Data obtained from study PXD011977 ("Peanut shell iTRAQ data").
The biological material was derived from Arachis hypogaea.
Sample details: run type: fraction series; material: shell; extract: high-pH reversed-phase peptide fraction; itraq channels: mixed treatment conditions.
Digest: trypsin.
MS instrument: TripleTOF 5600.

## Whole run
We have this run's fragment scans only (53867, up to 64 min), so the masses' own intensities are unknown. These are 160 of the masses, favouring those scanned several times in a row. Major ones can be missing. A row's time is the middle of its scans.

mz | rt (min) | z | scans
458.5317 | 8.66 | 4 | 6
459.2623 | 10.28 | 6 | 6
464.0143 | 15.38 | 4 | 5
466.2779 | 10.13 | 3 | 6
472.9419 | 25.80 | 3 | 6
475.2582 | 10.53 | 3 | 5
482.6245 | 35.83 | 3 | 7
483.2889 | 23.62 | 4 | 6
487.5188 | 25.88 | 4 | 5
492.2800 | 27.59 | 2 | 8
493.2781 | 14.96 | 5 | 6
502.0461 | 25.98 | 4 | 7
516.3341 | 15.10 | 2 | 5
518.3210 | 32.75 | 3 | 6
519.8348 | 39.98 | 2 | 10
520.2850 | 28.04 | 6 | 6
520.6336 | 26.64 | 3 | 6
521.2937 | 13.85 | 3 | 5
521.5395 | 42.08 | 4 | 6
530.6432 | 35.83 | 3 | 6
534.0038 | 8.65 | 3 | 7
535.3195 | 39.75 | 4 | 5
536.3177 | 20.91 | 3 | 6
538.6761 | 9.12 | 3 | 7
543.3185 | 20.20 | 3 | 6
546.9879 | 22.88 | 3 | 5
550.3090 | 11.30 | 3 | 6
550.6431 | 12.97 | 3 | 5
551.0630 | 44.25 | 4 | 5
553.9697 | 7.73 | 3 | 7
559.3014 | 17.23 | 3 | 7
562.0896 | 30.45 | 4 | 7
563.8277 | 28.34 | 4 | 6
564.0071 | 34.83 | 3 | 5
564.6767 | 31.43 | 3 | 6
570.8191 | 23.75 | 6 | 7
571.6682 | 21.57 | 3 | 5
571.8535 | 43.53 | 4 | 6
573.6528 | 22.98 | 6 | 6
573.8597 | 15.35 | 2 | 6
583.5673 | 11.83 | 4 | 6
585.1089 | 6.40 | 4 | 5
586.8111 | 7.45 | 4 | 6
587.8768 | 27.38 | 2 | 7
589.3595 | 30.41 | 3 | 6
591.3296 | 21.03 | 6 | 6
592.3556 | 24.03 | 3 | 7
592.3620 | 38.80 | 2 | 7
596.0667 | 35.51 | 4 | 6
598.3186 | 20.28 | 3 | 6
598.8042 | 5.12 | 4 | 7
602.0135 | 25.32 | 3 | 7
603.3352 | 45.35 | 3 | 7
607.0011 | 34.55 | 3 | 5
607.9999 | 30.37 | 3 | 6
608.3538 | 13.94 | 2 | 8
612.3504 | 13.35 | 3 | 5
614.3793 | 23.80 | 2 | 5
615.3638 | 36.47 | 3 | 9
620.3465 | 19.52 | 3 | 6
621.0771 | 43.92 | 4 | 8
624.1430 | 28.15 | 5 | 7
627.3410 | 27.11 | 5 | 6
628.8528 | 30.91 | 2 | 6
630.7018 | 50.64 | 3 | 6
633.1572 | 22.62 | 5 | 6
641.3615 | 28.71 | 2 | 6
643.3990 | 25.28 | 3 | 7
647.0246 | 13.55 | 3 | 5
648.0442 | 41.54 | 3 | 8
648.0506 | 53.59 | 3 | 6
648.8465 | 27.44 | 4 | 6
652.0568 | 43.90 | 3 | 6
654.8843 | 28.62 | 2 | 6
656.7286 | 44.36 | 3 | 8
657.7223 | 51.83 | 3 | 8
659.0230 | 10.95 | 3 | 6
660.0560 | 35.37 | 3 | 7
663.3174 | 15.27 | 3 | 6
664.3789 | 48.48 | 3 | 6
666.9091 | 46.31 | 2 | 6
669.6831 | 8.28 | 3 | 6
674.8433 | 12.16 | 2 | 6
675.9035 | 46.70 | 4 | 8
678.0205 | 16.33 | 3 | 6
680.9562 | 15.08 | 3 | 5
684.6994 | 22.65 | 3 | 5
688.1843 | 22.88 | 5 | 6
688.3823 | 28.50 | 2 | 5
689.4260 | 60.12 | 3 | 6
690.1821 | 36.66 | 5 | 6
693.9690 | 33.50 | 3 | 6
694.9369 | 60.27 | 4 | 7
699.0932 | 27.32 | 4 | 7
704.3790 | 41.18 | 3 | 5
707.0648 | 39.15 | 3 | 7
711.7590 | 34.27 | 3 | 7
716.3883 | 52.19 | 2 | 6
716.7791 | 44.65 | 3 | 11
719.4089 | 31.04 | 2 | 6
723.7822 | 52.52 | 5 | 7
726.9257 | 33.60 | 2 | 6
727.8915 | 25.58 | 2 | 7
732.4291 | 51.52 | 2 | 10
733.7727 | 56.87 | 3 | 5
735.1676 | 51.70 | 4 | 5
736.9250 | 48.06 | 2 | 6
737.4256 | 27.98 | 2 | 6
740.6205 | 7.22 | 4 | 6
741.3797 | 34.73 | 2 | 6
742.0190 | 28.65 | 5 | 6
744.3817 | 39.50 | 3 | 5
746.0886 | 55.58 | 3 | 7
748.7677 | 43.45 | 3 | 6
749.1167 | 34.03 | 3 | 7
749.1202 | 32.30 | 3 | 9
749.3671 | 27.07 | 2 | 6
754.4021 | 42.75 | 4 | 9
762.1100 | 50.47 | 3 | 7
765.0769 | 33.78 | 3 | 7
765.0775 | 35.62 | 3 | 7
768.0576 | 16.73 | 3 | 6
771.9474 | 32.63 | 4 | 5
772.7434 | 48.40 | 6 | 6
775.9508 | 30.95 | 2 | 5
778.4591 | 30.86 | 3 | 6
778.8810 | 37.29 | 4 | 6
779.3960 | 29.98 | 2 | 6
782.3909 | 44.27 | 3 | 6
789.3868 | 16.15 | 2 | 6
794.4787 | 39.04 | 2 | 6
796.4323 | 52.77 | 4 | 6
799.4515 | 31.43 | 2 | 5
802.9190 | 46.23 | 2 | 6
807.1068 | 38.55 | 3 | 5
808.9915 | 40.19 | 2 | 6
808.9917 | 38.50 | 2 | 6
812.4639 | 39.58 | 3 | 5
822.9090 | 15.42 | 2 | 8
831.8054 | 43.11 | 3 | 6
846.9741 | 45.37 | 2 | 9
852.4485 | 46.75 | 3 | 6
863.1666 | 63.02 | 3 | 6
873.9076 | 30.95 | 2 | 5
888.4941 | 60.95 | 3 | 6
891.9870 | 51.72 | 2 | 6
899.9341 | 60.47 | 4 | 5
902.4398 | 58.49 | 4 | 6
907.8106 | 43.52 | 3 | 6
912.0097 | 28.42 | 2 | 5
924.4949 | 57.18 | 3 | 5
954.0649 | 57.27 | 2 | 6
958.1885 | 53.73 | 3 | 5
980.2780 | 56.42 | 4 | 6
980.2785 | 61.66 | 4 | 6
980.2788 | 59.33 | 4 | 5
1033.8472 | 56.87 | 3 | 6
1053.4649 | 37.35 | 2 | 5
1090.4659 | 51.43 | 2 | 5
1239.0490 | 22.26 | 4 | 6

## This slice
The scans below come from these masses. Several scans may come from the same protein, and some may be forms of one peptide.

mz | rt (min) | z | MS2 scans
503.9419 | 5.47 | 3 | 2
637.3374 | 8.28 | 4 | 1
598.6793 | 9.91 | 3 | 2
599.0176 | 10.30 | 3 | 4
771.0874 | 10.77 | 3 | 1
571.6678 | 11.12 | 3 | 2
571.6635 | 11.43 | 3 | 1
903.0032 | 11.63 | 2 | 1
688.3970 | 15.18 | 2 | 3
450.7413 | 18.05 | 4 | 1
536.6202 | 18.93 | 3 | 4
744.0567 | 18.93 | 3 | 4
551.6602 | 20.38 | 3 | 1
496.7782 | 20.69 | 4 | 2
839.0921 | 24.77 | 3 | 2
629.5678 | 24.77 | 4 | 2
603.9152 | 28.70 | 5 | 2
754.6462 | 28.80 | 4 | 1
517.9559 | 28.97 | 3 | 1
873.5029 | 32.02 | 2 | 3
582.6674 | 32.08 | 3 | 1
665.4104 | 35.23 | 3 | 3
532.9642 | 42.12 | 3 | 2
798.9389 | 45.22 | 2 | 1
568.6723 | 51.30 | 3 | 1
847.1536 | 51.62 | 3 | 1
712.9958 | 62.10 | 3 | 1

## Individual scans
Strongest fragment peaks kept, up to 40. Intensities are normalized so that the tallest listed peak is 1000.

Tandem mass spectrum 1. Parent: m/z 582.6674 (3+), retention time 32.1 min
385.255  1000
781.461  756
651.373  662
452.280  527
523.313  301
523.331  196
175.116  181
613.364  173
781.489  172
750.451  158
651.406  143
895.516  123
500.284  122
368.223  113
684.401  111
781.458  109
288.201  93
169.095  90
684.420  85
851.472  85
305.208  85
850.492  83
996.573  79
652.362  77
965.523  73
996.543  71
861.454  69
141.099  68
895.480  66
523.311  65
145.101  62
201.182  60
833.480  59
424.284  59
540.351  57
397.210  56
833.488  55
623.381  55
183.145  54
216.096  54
What each peak is: 175.12 (y1); 288.20 (y2); 385.26 (y3); 500.28 (y4); 613.36 (y5); 684.40 (y6); 781.46 (y7); 895.52 (y8); 996.54 (y9); 452.28 (b1); 523.31 (b2); 651.37 (b3); 750.45 (b4); 965.52 (b6); 368.22 (y3-NH3); 833.48 (b5-H2O); 424.28 (a1); 623.38 (a3); 169.10 (internal-PA); 216.10 (internal-TN); 397.21 (internal-PAID)
Candidate: [iTRAQ8plex]-FAQVTNPAIDPLR
P(correct): 99%
Source protein: glutamate synthase (ferredoxin) (Ahy_B06g080360, A0A444YHX7)

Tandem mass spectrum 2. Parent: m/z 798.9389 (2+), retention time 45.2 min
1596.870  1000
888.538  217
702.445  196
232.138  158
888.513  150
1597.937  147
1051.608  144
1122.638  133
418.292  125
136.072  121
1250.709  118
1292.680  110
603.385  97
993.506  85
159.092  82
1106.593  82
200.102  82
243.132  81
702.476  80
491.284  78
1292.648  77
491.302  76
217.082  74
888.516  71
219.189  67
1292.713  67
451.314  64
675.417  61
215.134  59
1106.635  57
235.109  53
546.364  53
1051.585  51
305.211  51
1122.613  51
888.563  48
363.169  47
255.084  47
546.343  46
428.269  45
What each peak is: 232.14 (y2); 993.51 (y9); 1106.59 (y10); 491.28 (b1); 675.42 (b3); 1250.71 (b8); 1596.87 (precursor); 159.09 (Imm-W); 305.21 (tag ion)
Candidate: [iTRAQ8plex]-WLAYGEIIN[Deamidated]GR
P(correct): 65%
Source protein: Chlorophyll a-b binding protein, chloroplastic (Ahy_A07g031002, A0A445C2K4), if the peptide is right

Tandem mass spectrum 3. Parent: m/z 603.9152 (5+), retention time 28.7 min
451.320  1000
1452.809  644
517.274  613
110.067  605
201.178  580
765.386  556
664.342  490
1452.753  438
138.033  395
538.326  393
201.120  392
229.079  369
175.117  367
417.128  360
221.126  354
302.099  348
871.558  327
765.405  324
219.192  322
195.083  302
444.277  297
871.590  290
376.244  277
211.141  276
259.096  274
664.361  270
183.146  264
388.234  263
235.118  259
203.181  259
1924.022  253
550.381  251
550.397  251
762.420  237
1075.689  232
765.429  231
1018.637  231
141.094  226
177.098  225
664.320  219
What each peak is: 175.12 (y1); 388.23 (y3); 517.27 (y4); 664.34 (y5); 765.39 (y6); 871.56 (b5); 1018.64 (b6); 538.33 (b7^2+); 1452.75 (b10); 762.42 (b11^2+); 302.10 (internal-DDA)
Candidate: [iTRAQ8plex]-RPLTVFGFDDAPHGHAEVTFENVR
P(correct): 90%
Source protein: Acyl-CoA dehydrogenase IBR3 (Ahy_Scaffold6g108257, A0A444WQ05)

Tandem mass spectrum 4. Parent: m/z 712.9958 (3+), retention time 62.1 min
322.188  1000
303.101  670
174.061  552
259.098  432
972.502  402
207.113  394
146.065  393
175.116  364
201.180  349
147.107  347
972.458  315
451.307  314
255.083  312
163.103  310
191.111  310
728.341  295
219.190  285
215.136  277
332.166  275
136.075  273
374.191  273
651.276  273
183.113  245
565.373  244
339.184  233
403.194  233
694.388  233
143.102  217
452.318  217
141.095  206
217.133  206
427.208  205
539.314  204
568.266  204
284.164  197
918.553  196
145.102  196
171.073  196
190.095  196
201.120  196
What each peak is: 175.12 (y1); 322.19 (y2); 728.34 (y6); 972.46 (y8); 174.06 (b1); 303.10 (b2); 146.07 (a1); 651.28 (internal-PFSFGD)
Candidate: [Acetyl]-MEVDTLSAFEPFSFGDFR
P(correct): 90%
Source protein: IQ domain-containing protein (Ahy_A02g005598, A0A445E7C0)

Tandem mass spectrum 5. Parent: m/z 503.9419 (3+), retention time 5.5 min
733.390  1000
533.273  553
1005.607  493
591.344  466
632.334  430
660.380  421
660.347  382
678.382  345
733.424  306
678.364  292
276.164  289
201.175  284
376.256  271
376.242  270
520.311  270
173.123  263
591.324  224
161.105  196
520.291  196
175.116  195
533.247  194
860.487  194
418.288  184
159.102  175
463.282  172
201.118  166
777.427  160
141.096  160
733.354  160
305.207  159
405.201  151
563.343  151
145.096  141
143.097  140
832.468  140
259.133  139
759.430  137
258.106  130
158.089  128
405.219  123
What each peak is: 175.12 (y1); 276.16 (y2); 405.20 (y3); 533.27 (y4); 632.33 (y5); 733.39 (y6); 832.47 (y7); 376.26 (b1); 463.28 (b2); 520.31 (b3); 591.34 (b4); 678.36 (b5); 777.43 (b6); 759.43 (b6-H2O); 860.49 (b7-H2O); 563.34 (a4); 258.11 (internal-QE)
Candidate: [iTRAQ8plex]-ASGASVTVQETR
P(correct): 99%
Source protein: K Homology domain-containing protein (Ahy_B06g079894, A0A444YGL4)

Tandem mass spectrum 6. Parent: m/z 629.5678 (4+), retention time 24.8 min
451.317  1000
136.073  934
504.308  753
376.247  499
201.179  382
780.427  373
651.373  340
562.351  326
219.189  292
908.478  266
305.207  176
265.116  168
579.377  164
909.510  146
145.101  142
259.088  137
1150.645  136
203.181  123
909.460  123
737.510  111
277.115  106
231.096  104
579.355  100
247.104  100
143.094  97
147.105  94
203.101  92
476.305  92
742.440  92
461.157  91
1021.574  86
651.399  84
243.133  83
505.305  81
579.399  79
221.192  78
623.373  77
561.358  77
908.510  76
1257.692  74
What each peak is: 451.32 (y1); 579.38 (y2); 742.44 (y3); 376.25 (b1); 504.31 (b2); 651.37 (b3); 780.43 (b4); 908.48 (b5); 1021.57 (b6); 562.35 (y2-NH3); 623.37 (a3); 203.10 (internal-TE-CO); 231.10 (internal-TE); 243.13 (internal-LE); 265.12 (internal-YT); 136.07 (Imm-Y)
Candidate: [iTRAQ8plex]-AQFEQLEYTEDDYQK[iTRAQ8plex]
P(correct): 99%
Source protein: 4-hydroxy-3-methylbut-2-en-1-yl diphosphate synthase (ferredoxin), chloroplastic (Ahy_A08g039301, A0A445BVW2)

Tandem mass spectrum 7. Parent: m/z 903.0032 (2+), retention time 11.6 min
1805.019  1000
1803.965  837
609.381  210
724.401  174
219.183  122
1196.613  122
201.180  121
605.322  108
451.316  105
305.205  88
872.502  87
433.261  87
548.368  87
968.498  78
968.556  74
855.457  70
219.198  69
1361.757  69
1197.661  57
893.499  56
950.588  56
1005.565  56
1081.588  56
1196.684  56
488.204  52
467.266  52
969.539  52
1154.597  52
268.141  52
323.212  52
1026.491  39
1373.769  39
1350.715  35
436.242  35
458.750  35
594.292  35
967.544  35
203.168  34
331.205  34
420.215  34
What each peak is: 451.32 (y1); 609.38 (y3); 724.40 (y4); 950.59 (y6); 605.32 (b3); 968.50 (b6); 1081.59 (b7); 1196.61 (b8)
Candidate: [iTRAQ8plex]-QGDSYIIN[Deamidated]GTK[iTRAQ8plex]
P(correct): 99%
Source protein: Acyl-CoA dehydrogenase IBR3 (Ahy_Scaffold6g108257, A0A444WQ05)

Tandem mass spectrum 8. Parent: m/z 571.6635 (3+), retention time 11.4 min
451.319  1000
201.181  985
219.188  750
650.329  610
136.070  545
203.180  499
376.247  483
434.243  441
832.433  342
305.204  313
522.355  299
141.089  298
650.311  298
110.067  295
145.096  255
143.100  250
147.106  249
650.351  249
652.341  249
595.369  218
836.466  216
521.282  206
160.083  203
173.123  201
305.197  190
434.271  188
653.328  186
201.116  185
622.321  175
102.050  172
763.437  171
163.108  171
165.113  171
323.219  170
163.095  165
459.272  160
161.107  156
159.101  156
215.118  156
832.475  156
What each peak is: 451.32 (y1); 522.36 (y2); 521.28 (b2); 650.33 (b3); 832.43 (b5-H2O)
Candidate: [iTRAQ8plex]-ESEISLNNAK[iTRAQ8plex]
P(correct): 90%
Source protein: DUF6817 domain-containing protein (Ahy_A02g005025, A0A445E5H2)

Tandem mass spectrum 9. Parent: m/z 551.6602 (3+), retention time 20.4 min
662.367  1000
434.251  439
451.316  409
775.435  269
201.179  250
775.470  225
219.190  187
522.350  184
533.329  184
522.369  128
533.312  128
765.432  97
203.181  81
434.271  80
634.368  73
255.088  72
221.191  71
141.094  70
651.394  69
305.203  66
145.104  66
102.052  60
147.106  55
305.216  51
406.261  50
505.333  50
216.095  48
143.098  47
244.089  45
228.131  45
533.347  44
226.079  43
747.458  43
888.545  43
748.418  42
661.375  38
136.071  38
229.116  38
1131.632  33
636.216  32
What each peak is: 451.32 (y1); 522.35 (y2); 651.39 (y3); 765.43 (y4); 434.25 (b1); 533.33 (b2); 662.37 (b3); 888.55 (b5); 1131.63 (b7); 748.42 (y4-NH3); 406.26 (a1); 505.33 (a2); 634.37 (a3); 216.10 (internal-NE-CO); 229.12 (internal-VE); 244.09 (internal-NE)
Candidate: [iTRAQ8plex]-EVELLNEAK[iTRAQ8plex]
P(correct): 99%
Source protein: glutamate synthase (ferredoxin) (Ahy_B06g080360, A0A444YHX7)

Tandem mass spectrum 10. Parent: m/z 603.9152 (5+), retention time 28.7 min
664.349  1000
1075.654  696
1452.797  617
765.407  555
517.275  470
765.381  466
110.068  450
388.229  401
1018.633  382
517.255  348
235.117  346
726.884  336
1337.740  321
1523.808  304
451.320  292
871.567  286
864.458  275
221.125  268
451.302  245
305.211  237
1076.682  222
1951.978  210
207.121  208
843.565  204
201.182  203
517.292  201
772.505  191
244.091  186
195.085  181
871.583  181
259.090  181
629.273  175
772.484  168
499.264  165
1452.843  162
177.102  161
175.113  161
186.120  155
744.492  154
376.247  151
Same precursor as scan 3 and at about the same time. The peaks in common include that scan's b5, b6, y3, y4, y5 and y6.
What each peak is: 388.23 (y3); 517.28 (y4); 664.35 (y5); 765.38 (y6); 864.46 (y7); 772.51 (b4); 871.57 (b5); 1018.63 (b6); 1075.65 (b7); 1337.74 (b9); 1452.80 (b10); 726.88 (b10^2+); 1523.81 (b11); 1951.98 (b15); 499.26 (y4-H2O); 843.57 (a5); 195.09 (internal-HG); 235.12 (internal-PH); 244.09 (internal-EN); 629.27 (internal-PHGHAE); 110.07 (Imm-H); 305.21 (tag ion)
Candidate: [iTRAQ8plex]-RPLTVFGFDDAPHGHAEVTFENVR
P(correct): 99%
Source protein: Acyl-CoA dehydrogenase IBR3 (Ahy_Scaffold6g108257, A0A444WQ05)

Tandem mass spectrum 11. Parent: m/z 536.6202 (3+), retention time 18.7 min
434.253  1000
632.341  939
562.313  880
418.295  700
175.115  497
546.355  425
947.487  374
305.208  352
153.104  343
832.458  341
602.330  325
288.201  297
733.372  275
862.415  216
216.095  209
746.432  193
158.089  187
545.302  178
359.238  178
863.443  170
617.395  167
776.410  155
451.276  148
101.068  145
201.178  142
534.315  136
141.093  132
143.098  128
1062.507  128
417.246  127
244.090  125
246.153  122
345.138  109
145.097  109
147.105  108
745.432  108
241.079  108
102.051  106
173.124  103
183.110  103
What each peak is: 175.12 (y1); 246.15 (y2); 359.24 (y3); 602.33 (y5); 733.37 (y6); 862.42 (y7); 1062.51 (y9); 418.30 (b1); 546.36 (b2); 617.40 (b3); 746.43 (b4)
Candidate: [iTRAQ8plex]-IQAEEMNELAR
P(correct): 99%
Source protein: Ferredoxin--nitrite reductase, chloroplastic (Ahy_B10g103087, A0A444X377)
Further peaks fit a co-eluting peptide: [iTRAQ8plex]-EQVDSLSQELR, 3+, precursor 536.62. Ions: 288.20 (y2); 417.25 (y3); 545.30 (y4); 562.31 (b2); 632.34 (y5); 776.41 (b4); 832.46 (y7); 863.44 (b5)

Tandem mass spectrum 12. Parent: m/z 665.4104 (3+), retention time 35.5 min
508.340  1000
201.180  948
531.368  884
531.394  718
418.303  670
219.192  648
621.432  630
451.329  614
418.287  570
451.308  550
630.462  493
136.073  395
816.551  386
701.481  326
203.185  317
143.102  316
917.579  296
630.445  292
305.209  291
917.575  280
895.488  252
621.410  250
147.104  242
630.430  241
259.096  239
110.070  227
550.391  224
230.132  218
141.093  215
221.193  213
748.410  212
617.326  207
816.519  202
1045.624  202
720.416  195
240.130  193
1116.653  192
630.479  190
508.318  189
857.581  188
What each peak is: 508.34 (y2); 621.43 (y3); 418.30 (b1); 630.45 (b3); 701.48 (b4); 816.52 (b5); 917.58 (b6); 1045.62 (b7); 1116.65 (b8)
Candidate: [iTRAQ8plex]-LLVADTQAGSLIGK[iTRAQ8plex]
P(correct): 99%
Source protein: K Homology domain-containing protein (Ahy_B06g079894, A0A444YGL4)

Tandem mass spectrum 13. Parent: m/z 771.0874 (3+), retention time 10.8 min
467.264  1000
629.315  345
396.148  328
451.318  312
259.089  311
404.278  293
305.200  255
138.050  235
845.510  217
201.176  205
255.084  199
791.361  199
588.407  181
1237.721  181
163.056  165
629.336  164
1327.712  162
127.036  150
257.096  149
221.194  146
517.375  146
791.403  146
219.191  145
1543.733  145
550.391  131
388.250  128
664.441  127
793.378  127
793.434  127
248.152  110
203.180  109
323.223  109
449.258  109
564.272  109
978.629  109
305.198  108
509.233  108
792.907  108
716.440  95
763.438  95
What each peak is: 451.32 (y1); 664.44 (y3); 404.28 (b1); 517.38 (b2); 588.41 (b3); 845.51 (b5)
Candidate: [iTRAQ8plex]-VLAQENQENSTEVNK[iTRAQ8plex]
P(correct): 90%
Source protein: RRM domain-containing protein (Ahy_B03g067587, A0A445A776)

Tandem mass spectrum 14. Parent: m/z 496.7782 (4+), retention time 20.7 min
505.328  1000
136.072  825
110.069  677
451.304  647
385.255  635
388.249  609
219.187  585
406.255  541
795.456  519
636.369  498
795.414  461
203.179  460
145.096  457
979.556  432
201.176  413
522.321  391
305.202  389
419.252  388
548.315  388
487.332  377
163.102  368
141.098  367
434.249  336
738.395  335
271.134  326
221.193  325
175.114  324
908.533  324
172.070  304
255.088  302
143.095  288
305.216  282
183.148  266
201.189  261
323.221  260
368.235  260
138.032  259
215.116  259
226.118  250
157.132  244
What each peak is: 385.26 (y3); 522.32 (y4); 738.40 (y6); 795.41 (y7); 406.26 (b1); 505.33 (b2); 636.37 (b3); 368.24 (y3-NH3); 110.07 (Imm-H)
Candidate: [iTRAQ8plex]-TVMVGNVALGSEHPIR
P(correct): 90%
Source protein: 4-hydroxy-3-methylbut-2-en-1-yl diphosphate synthase (ferredoxin), chloroplastic (Ahy_A08g039301, A0A445BVW2)

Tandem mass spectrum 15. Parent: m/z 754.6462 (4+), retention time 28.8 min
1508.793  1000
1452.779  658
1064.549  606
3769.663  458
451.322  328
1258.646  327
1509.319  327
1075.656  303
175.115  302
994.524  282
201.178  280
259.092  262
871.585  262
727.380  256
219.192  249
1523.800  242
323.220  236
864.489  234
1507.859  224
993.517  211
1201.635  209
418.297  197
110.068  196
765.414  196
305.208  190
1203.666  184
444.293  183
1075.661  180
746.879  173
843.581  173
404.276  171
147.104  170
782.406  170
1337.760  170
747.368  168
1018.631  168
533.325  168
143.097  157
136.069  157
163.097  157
The same neutral mass as scan 10, at another charge and at about the same time. Shared peaks include that scan's b6, b7, b9, b10 and b11.
What each peak is: 993.52 (y8); 1064.55 (y9); 746.88 (y13^2+); 1018.63 (b6); 1075.66 (b7); 1337.76 (b9); 1452.78 (b10); 1523.80 (b11); 747.37 (y6-H2O)
Candidate: [iTRAQ8plex]-RPLTVFGFDDAPHGHAEVTFENVR
P(correct): 90%
Source protein: Acyl-CoA dehydrogenase IBR3 (Ahy_Scaffold6g108257, A0A444WQ05)

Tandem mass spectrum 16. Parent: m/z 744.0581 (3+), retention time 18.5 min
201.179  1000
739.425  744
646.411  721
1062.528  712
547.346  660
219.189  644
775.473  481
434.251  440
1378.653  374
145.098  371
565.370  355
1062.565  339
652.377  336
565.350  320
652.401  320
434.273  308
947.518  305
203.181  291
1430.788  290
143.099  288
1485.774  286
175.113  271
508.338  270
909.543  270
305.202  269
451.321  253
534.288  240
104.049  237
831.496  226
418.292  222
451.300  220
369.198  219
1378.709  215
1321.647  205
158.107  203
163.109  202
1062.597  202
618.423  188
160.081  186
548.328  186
What each peak is: 451.32 (y1); 508.34 (y2); 565.37 (y3); 652.40 (y4); 739.43 (y5); 909.54 (y7); 434.25 (b1); 547.35 (b2); 646.41 (b3); 947.52 (b6); 1062.53 (b7); 1321.65 (b9); 1378.65 (b10); 548.33 (y3-NH3); 618.42 (a3)
Candidate: [iTRAQ8plex]-ELVEGN[Deamidated]DMQGLSSGGK[iTRAQ8plex]
P(correct): 95%
Source protein: Acyl-CoA dehydrogenase IBR3 (Ahy_Scaffold6g108257, A0A444WQ05)

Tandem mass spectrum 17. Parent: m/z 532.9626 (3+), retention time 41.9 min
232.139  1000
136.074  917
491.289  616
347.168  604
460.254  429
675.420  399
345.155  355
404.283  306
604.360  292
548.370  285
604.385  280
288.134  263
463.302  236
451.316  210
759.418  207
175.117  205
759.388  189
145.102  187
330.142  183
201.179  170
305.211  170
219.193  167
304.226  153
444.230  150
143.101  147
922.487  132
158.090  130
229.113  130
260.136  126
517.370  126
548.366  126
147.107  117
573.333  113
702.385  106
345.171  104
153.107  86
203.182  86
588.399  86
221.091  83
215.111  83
What each peak is: 175.12 (y1); 232.14 (y2); 347.17 (y3); 460.25 (y4); 573.33 (y5); 702.39 (y6); 759.39 (y7); 491.29 (b1); 604.39 (b2); 675.42 (b3); 158.09 (y1-NH3); 215.11 (y2-NH3); 330.14 (y3-NH3); 463.30 (a1); 221.09 (internal-YG); 136.07 (Imm-Y); 305.21 (tag ion)
Candidate: [iTRAQ8plex]-WLAYGEIIN[Deamidated]GR
P(correct): 99%
Source protein: Chlorophyll a-b binding protein, chloroplastic (Ahy_A07g031002, A0A445C2K4)

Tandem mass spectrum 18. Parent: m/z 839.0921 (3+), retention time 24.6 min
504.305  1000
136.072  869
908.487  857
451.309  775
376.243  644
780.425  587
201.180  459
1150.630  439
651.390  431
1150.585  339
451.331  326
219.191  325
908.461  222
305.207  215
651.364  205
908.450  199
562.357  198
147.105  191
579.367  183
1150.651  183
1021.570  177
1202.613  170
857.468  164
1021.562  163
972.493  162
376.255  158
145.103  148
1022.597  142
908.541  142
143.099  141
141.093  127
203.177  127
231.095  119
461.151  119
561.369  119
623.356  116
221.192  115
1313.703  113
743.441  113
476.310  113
The same neutral mass as scan 6, at another charge and at about the same time. Recurring here: that scan's b1, b2, b4, b5, b6 and y2.
What each peak is: 579.37 (y2); 857.47 (y4); 972.49 (y5); 376.26 (b1); 504.31 (b2); 780.43 (b4); 908.49 (b5); 1021.56 (b6); 1150.59 (b7); 561.37 (y2-H2O); 562.36 (y2-NH3); 476.31 (a2); 461.15 (internal-TEDD)
Candidate: [iTRAQ8plex]-AQFEQLEYTEDDYQK[iTRAQ8plex]
P(correct): 99%
Source protein: 4-hydroxy-3-methylbut-2-en-1-yl diphosphate synthase (ferredoxin), chloroplastic (Ahy_A08g039301, A0A445BVW2)

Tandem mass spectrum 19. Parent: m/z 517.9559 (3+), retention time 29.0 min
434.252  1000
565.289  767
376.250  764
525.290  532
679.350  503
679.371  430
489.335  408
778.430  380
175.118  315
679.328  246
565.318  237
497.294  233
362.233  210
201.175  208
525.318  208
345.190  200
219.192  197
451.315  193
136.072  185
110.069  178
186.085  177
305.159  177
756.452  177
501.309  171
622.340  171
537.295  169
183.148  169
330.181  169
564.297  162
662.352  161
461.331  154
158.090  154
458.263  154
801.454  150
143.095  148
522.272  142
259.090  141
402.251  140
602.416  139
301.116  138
What each peak is: 175.12 (y1); 402.25 (y3); 501.31 (y4); 362.23 (b1); 525.29 (b2); 158.09 (y1-NH3); 497.29 (a2); 136.07 (Imm-Y)
Candidate: [iTRAQ8plex]-GYILGQDVLNR
P(correct): 65%
Source protein: RRM domain-containing protein (Ahy_B03g067587, A0A445A776), if the peptide is right

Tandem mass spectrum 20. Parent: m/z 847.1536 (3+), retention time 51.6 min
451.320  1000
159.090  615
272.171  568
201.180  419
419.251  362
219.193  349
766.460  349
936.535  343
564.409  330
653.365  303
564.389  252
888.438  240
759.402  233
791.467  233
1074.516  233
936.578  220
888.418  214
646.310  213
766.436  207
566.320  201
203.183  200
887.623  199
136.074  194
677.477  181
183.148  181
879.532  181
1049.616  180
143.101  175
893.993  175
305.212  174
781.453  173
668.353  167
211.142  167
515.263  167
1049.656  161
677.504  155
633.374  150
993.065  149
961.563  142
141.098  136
What each peak is: 451.32 (y1); 564.41 (y2); 677.48 (y3); 887.62 (y5); 419.25 (b1); 566.32 (b2); 653.37 (b3); 766.44 (b4); 879.53 (b5); 936.54 (b6); 1049.62 (b7); 305.21 (tag ion)
Candidate: [iTRAQ8plex]-NFSLLGIGDGGDDSPLLLK[iTRAQ8plex]
P(correct): 99%
Source protein: DUF1682 family protein (Ahy_A04g021394, A0A445DKP8)

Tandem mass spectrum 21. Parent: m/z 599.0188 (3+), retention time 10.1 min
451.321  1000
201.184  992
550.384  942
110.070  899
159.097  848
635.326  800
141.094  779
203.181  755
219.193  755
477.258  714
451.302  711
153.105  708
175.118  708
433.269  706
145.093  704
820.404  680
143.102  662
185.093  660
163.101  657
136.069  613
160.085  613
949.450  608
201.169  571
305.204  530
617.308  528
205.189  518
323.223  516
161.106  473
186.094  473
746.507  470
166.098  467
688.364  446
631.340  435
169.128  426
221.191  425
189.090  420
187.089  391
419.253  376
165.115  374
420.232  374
What each peak is: 451.32 (y1); 550.38 (y2); 746.51 (y4); 477.26 (b2); 635.33 (b4); 820.40 (b6); 949.45 (b7); 617.31 (b4-H2O); 688.36 (b5-H2O)
Candidate: [iTRAQ8plex]-GDASANEVPVVK[iTRAQ8plex] isolated at M+1
P(correct): 99%
Source protein: Uncharacterized protein (Ahy_A03g010635, A0A445DN07)

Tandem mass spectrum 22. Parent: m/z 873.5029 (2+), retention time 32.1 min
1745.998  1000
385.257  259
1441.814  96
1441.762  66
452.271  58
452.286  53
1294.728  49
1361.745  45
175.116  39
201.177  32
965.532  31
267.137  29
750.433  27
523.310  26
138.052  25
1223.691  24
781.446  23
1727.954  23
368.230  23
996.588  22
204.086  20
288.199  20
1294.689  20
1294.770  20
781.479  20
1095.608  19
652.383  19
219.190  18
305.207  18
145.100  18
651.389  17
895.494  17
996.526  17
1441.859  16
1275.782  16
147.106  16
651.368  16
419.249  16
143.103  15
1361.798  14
The same neutral mass as scan 1, at another charge and at about the same time. Recurring here: scan 1's b3, b4, b6, y1, y2, y3, y7 and y9.
What each peak is: 175.12 (y1); 288.20 (y2); 385.26 (y3); 781.45 (y7); 895.49 (y8); 996.53 (y9); 1095.61 (y10); 1223.69 (y11); 1294.73 (y12); 452.29 (b1); 523.31 (b2); 651.37 (b3); 750.43 (b4); 965.53 (b6); 1361.75 (b10); 368.23 (y3-NH3); 1441.76 (b11-NH3)
Candidate: [iTRAQ8plex]-FAQVTNPAIDPLR
P(correct): 99%
Source protein: glutamate synthase (ferredoxin) (Ahy_B06g080360, A0A444YHX7)

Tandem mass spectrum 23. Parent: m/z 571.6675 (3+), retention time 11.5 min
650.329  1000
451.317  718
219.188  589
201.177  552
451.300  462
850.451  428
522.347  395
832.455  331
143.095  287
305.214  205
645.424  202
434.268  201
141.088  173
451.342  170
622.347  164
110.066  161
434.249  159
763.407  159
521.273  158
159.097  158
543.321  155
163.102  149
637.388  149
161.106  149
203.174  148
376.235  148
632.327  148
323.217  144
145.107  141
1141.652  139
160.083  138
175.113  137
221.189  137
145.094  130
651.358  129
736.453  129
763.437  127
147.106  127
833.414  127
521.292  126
The same precursor as scan 8 and at about the same time. Shared peaks include scan 8's b2, b3, y1 and y2.
What each peak is: 451.32 (y1); 522.35 (y2); 434.25 (b1); 521.29 (b2); 650.33 (b3); 763.41 (b4); 850.45 (b5); 632.33 (b3-H2O); 622.35 (a3); 305.21 (tag ion)
Candidate: [iTRAQ8plex]-ESEISLNNAK[iTRAQ8plex]
P(correct): 99%
Source protein: DUF6817 domain-containing protein (Ahy_A02g005025, A0A445E5H2)

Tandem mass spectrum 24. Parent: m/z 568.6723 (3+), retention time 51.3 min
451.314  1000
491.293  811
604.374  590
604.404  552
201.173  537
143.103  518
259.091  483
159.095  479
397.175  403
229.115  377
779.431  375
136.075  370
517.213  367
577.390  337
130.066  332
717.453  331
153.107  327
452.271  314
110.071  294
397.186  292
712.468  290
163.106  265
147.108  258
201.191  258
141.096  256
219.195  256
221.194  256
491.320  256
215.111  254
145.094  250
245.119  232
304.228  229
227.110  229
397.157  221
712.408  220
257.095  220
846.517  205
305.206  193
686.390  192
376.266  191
What each peak is: 451.31 (y1); 491.29 (b1); 604.37 (b2); 717.45 (b3)
Candidate: [iTRAQ8plex]-WLLQFGGFK[iTRAQ8plex]
P(correct): 95%
Source protein: Protein RETICULATA-RELATED 4 (Ahy_A03g016162, A0A445E2M9)

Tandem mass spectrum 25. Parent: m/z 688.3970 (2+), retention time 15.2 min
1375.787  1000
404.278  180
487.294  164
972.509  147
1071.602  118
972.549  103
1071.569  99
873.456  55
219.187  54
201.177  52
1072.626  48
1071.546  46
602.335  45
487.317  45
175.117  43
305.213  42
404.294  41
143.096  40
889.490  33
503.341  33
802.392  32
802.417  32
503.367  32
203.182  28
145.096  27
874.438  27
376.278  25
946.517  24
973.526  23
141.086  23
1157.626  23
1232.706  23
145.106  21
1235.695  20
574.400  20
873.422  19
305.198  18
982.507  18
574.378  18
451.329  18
What each peak is: 175.12 (y1); 487.29 (y5); 602.34 (y6); 802.42 (y8); 873.46 (y9); 972.51 (y10); 404.28 (b1); 503.34 (b2); 574.38 (b3); 889.49 (b6); 946.52 (b7); 1375.79 (precursor); 305.21 (tag ion)
Candidate: [iTRAQ8plex]-VVAAEDGIAAR
P(correct): 99%
Source protein: DUF6817 domain-containing protein (Ahy_A02g005025, A0A445E5H2)

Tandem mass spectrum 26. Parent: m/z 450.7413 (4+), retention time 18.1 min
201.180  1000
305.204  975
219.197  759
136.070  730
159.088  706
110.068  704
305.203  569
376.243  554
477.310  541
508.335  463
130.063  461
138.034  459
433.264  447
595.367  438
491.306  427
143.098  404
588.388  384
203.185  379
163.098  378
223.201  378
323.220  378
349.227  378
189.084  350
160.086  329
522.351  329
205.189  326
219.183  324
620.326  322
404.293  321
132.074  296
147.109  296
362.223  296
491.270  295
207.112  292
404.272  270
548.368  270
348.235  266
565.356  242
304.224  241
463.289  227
What each peak is: 508.34 (y2); 595.37 (y3); 376.24 (b1); 491.27 (b2); 620.33 (b3); 491.31 (y2-NH3); 463.29 (a2); 159.09 (Imm-W)
Candidate: [iTRAQ8plex]-ADEVDNWASGK[iTRAQ8plex]
P(correct): 50%
Source protein: Uncharacterized protein (Ahy_A03g010635, A0A445DN07), if the peptide is right

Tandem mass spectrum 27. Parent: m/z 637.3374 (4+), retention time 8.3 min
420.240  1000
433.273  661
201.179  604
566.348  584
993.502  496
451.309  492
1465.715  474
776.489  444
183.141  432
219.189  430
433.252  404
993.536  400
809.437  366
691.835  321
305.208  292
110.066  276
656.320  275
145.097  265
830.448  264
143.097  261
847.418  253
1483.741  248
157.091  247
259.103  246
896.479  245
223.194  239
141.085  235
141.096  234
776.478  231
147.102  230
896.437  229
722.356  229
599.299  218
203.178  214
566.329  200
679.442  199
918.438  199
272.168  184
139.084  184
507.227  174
What each peak is: 566.35 (y2); 679.44 (y3); 776.48 (y4); 433.27 (b1); 599.30 (b9^2+); 656.32 (b10^2+); 691.84 (b11^2+); 1465.72 (b12-H2O)
Candidate: [iTRAQ8plex]-QPADGGHTENATVTSPIDK[iTRAQ8plex]
P(correct): 90%
Source protein: Protein SPIRAL1-like (Ahy_B10g105725, A0A444X8P6)

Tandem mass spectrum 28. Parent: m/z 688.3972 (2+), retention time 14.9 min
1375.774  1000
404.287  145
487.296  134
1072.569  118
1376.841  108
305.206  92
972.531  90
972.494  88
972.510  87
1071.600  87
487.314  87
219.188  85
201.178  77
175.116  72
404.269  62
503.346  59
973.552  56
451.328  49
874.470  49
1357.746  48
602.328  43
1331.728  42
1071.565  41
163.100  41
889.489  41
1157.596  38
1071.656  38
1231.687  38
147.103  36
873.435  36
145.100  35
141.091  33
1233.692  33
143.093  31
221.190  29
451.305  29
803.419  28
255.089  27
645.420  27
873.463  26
The same precursor as scan 25 and at about the same time. Shared peaks include scan 25's b1, b2, b6, y1, y5, y6 and y10.
What each peak is: 175.12 (y1); 487.30 (y5); 602.33 (y6); 873.44 (y9); 972.51 (y10); 404.29 (b1); 503.35 (b2); 645.42 (b4); 889.49 (b6); 1375.77 (precursor)
Candidate: [iTRAQ8plex]-VVAAEDGIAAR
P(correct): 99%
Source protein: DUF6817 domain-containing protein (Ahy_A02g005025, A0A445E5H2)

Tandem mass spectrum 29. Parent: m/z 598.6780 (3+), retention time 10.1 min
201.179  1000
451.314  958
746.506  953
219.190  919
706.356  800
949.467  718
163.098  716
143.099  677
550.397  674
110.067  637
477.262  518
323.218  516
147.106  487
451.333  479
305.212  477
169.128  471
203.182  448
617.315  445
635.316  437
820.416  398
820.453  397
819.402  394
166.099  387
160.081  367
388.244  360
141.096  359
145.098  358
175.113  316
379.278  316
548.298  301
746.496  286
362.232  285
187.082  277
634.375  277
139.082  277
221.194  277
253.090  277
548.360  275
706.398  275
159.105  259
What each peak is: 451.31 (y1); 550.40 (y2); 746.51 (y4); 362.23 (b1); 477.26 (b2); 548.30 (b3); 706.36 (b5); 820.42 (b6); 949.47 (b7); 617.32 (b4-H2O); 305.21 (tag ion)
Candidate: [iTRAQ8plex]-GDASANEVPVVK[iTRAQ8plex]
P(correct): 99%
Source protein: Uncharacterized protein (Ahy_A03g010635, A0A445DN07)

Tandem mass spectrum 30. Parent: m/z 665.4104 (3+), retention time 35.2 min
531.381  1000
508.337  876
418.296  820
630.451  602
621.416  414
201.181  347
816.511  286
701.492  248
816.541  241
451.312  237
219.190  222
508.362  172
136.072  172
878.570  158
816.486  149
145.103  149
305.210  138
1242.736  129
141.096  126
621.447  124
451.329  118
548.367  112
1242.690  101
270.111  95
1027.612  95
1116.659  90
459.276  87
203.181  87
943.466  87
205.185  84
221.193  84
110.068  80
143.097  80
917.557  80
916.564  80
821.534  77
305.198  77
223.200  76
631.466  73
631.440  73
The same precursor as scan 12 and at about the same time. Shared peaks include scan 12's b1, b3, b4, b5, b6, b8, y2 and y3.
What each peak is: 451.31 (y1); 508.34 (y2); 621.42 (y3); 821.53 (y5); 878.57 (y6); 418.30 (b1); 531.38 (b2); 630.45 (b3); 701.49 (b4); 816.51 (b5); 917.56 (b6); 1116.66 (b8); 1027.61 (b7-H2O); 1242.69 (b10-H2O); 305.21 (tag ion)
Candidate: [iTRAQ8plex]-LLVADTQAGSLIGK[iTRAQ8plex]
P(correct): 99%
Source protein: K Homology domain-containing protein (Ahy_B06g079894, A0A444YGL4)

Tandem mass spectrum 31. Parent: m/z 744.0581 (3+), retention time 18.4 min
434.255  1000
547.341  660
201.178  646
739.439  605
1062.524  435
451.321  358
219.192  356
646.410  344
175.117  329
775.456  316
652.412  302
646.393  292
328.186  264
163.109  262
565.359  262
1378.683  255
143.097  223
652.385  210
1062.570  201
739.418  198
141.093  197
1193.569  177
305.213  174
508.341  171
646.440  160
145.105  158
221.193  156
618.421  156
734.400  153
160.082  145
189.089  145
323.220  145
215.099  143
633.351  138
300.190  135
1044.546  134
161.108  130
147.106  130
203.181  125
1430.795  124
The same precursor as scan 16 and at about the same time. The peaks in common include that scan's b2, b3, b7, y1, y2, y3, y4 and y5.
What each peak is: 451.32 (y1); 508.34 (y2); 565.36 (y3); 652.39 (y4); 739.42 (y5); 434.26 (b1); 547.34 (b2); 646.41 (b3); 775.46 (b4); 1062.52 (b7); 1193.57 (b8); 618.42 (a3); 305.21 (tag ion)
Candidate: [iTRAQ8plex]-ELVEGN[Deamidated]DMQGLSSGGK[iTRAQ8plex]
P(correct): 95%
Source protein: Acyl-CoA dehydrogenase IBR3 (Ahy_Scaffold6g108257, A0A444WQ05)

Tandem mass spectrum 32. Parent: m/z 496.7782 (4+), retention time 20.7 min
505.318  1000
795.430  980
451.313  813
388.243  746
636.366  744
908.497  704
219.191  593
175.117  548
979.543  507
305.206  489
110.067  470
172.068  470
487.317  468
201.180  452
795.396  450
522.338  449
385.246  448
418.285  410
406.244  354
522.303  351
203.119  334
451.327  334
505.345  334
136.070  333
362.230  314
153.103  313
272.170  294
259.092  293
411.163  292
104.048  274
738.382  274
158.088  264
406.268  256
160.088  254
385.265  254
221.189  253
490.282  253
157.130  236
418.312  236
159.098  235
Same precursor as scan 14 and at about the same time. The peaks in common include that scan's b2, b3, y3, y6 and y7.
What each peak is: 175.12 (y1); 385.25 (y3); 522.30 (y4); 738.38 (y6); 795.40 (y7); 908.50 (y8); 979.54 (y9); 406.27 (b1); 505.32 (b2); 636.37 (b3); 487.32 (b2-H2O); 411.16 (internal-GSEH)
Candidate: [iTRAQ8plex]-TVMVGNVALGSEHPIR
P(correct): 90%
Source protein: 4-hydroxy-3-methylbut-2-en-1-yl diphosphate synthase (ferredoxin), chloroplastic (Ahy_A08g039301, A0A445BVW2)

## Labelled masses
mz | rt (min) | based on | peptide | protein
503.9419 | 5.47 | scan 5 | [iTRAQ8plex]-ASGASVTVQETR | K Homology domain-containing protein (A0A444YGL4)
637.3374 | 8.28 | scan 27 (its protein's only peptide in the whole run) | [iTRAQ8plex]-QPADGGHTENATVTSPIDK[iTRAQ8plex] | Protein SPIRAL1-like (A0A444X8P6) (rests on one peptide)
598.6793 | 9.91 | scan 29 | [iTRAQ8plex]-GDASANEVPVVK[iTRAQ8plex] | Uncharacterized protein (A0A445DN07)
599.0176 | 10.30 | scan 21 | [iTRAQ8plex]-GDASANEVPVVK[iTRAQ8plex] isolated at M+1 | Uncharacterized protein (A0A445DN07)
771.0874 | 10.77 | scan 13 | [iTRAQ8plex]-VLAQENQENSTEVNK[iTRAQ8plex] | RRM domain-containing protein (A0A445A776)
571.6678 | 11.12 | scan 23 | [iTRAQ8plex]-ESEISLNNAK[iTRAQ8plex] | DUF6817 domain-containing protein (A0A445E5H2)
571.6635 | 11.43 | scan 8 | [iTRAQ8plex]-ESEISLNNAK[iTRAQ8plex] | DUF6817 domain-containing protein (A0A445E5H2)
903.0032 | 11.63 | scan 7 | [iTRAQ8plex]-QGDSYIIN[Deamidated]GTK[iTRAQ8plex] | Acyl-CoA dehydrogenase IBR3 (A0A444WQ05)
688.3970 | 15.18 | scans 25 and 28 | [iTRAQ8plex]-VVAAEDGIAAR | DUF6817 domain-containing protein (A0A445E5H2)
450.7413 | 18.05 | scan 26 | [iTRAQ8plex]-ADEVDNWASGK[iTRAQ8plex] (uncertain) | Uncharacterized protein (A0A445DN07), if the peptide is right
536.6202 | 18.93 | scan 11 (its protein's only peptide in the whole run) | [iTRAQ8plex]-IQAEEMNELAR | Ferredoxin--nitrite reductase, chloroplastic (A0A444X377) (rests on one peptide)
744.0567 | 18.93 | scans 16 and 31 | [iTRAQ8plex]-ELVEGN[Deamidated]DMQGLSSGGK[iTRAQ8plex] | Acyl-CoA dehydrogenase IBR3 (A0A444WQ05)
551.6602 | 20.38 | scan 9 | [iTRAQ8plex]-EVELLNEAK[iTRAQ8plex] | glutamate synthase (ferredoxin) (A0A444YHX7)
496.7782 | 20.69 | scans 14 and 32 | [iTRAQ8plex]-TVMVGNVALGSEHPIR | 4-hydroxy-3-methylbut-2-en-1-yl diphosphate synthase (ferredoxin), chloroplastic (A0A445BVW2)
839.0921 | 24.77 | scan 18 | [iTRAQ8plex]-AQFEQLEYTEDDYQK[iTRAQ8plex] | 4-hydroxy-3-methylbut-2-en-1-yl diphosphate synthase (ferredoxin), chloroplastic (A0A445BVW2)
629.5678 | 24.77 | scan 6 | [iTRAQ8plex]-AQFEQLEYTEDDYQK[iTRAQ8plex] | 4-hydroxy-3-methylbut-2-en-1-yl diphosphate synthase (ferredoxin), chloroplastic (A0A445BVW2)
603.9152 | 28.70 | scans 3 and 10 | [iTRAQ8plex]-RPLTVFGFDDAPHGHAEVTFENVR | Acyl-CoA dehydrogenase IBR3 (A0A444WQ05)
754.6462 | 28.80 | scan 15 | [iTRAQ8plex]-RPLTVFGFDDAPHGHAEVTFENVR | Acyl-CoA dehydrogenase IBR3 (A0A444WQ05)
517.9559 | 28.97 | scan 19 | [iTRAQ8plex]-GYILGQDVLNR (uncertain) | RRM domain-containing protein (A0A445A776), if the peptide is right
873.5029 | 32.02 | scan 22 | [iTRAQ8plex]-FAQVTNPAIDPLR | glutamate synthase (ferredoxin) (A0A444YHX7)
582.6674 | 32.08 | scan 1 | [iTRAQ8plex]-FAQVTNPAIDPLR | glutamate synthase (ferredoxin) (A0A444YHX7)
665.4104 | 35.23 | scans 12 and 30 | [iTRAQ8plex]-LLVADTQAGSLIGK[iTRAQ8plex] | K Homology domain-containing protein (A0A444YGL4)
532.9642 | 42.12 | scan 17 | [iTRAQ8plex]-WLAYGEIIN[Deamidated]GR | Chlorophyll a-b binding protein, chloroplastic (A0A445C2K4)
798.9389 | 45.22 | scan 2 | [iTRAQ8plex]-WLAYGEIIN[Deamidated]GR (uncertain) | Chlorophyll a-b binding protein, chloroplastic (A0A445C2K4), if the peptide is right
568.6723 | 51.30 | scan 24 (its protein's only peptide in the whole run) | [iTRAQ8plex]-WLLQFGGFK[iTRAQ8plex] | Protein RETICULATA-RELATED 4 (A0A445E2M9) (rests on one peptide)
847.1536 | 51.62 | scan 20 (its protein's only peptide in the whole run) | [iTRAQ8plex]-NFSLLGIGDGGDDSPLLLK[iTRAQ8plex] | DUF1682 family protein (A0A445DKP8) (rests on one peptide)
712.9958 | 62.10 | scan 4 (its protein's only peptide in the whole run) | [Acetyl]-MEVDTLSAFEPFSFGDFR | IQ domain-containing protein (A0A445E7C0) (rests on one peptide)

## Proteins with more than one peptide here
- Scans 1, 9 and 22: 2 peptides of glutamate synthase (ferredoxin) (Ahy_B06g080360, A0A444YHX7). These scans cover residues 190-198 and 611-623 of its 1661 residues.
- Scans 3, 7, 10, 15, 16 and 31: 3 peptides of Acyl-CoA dehydrogenase IBR3 (Ahy_Scaffold6g108257, A0A444WQ05). These scans cover residues 390-405, 582-592 and 638-661 of its 828 residues.
- Scans 5, 12 and 30: 2 peptides of K Homology domain-containing protein (Ahy_B06g079894, A0A444YGL4). These scans cover residues 249-262 and 480-491 of its 574 residues.
- Scans 6, 14, 18 and 32: 2 peptides of 4-hydroxy-3-methylbut-2-en-1-yl diphosphate synthase (ferredoxin), chloroplastic (Ahy_A08g039301, A0A445BVW2). These scans cover residues 161-176 and 268-282 of its 812 residues.
- Scans 8, 23, 25 and 28: 2 peptides of DUF6817 domain-containing protein (Ahy_A02g005025, A0A445E5H2). These scans cover residues 158-167 and 315-325 of its 433 residues.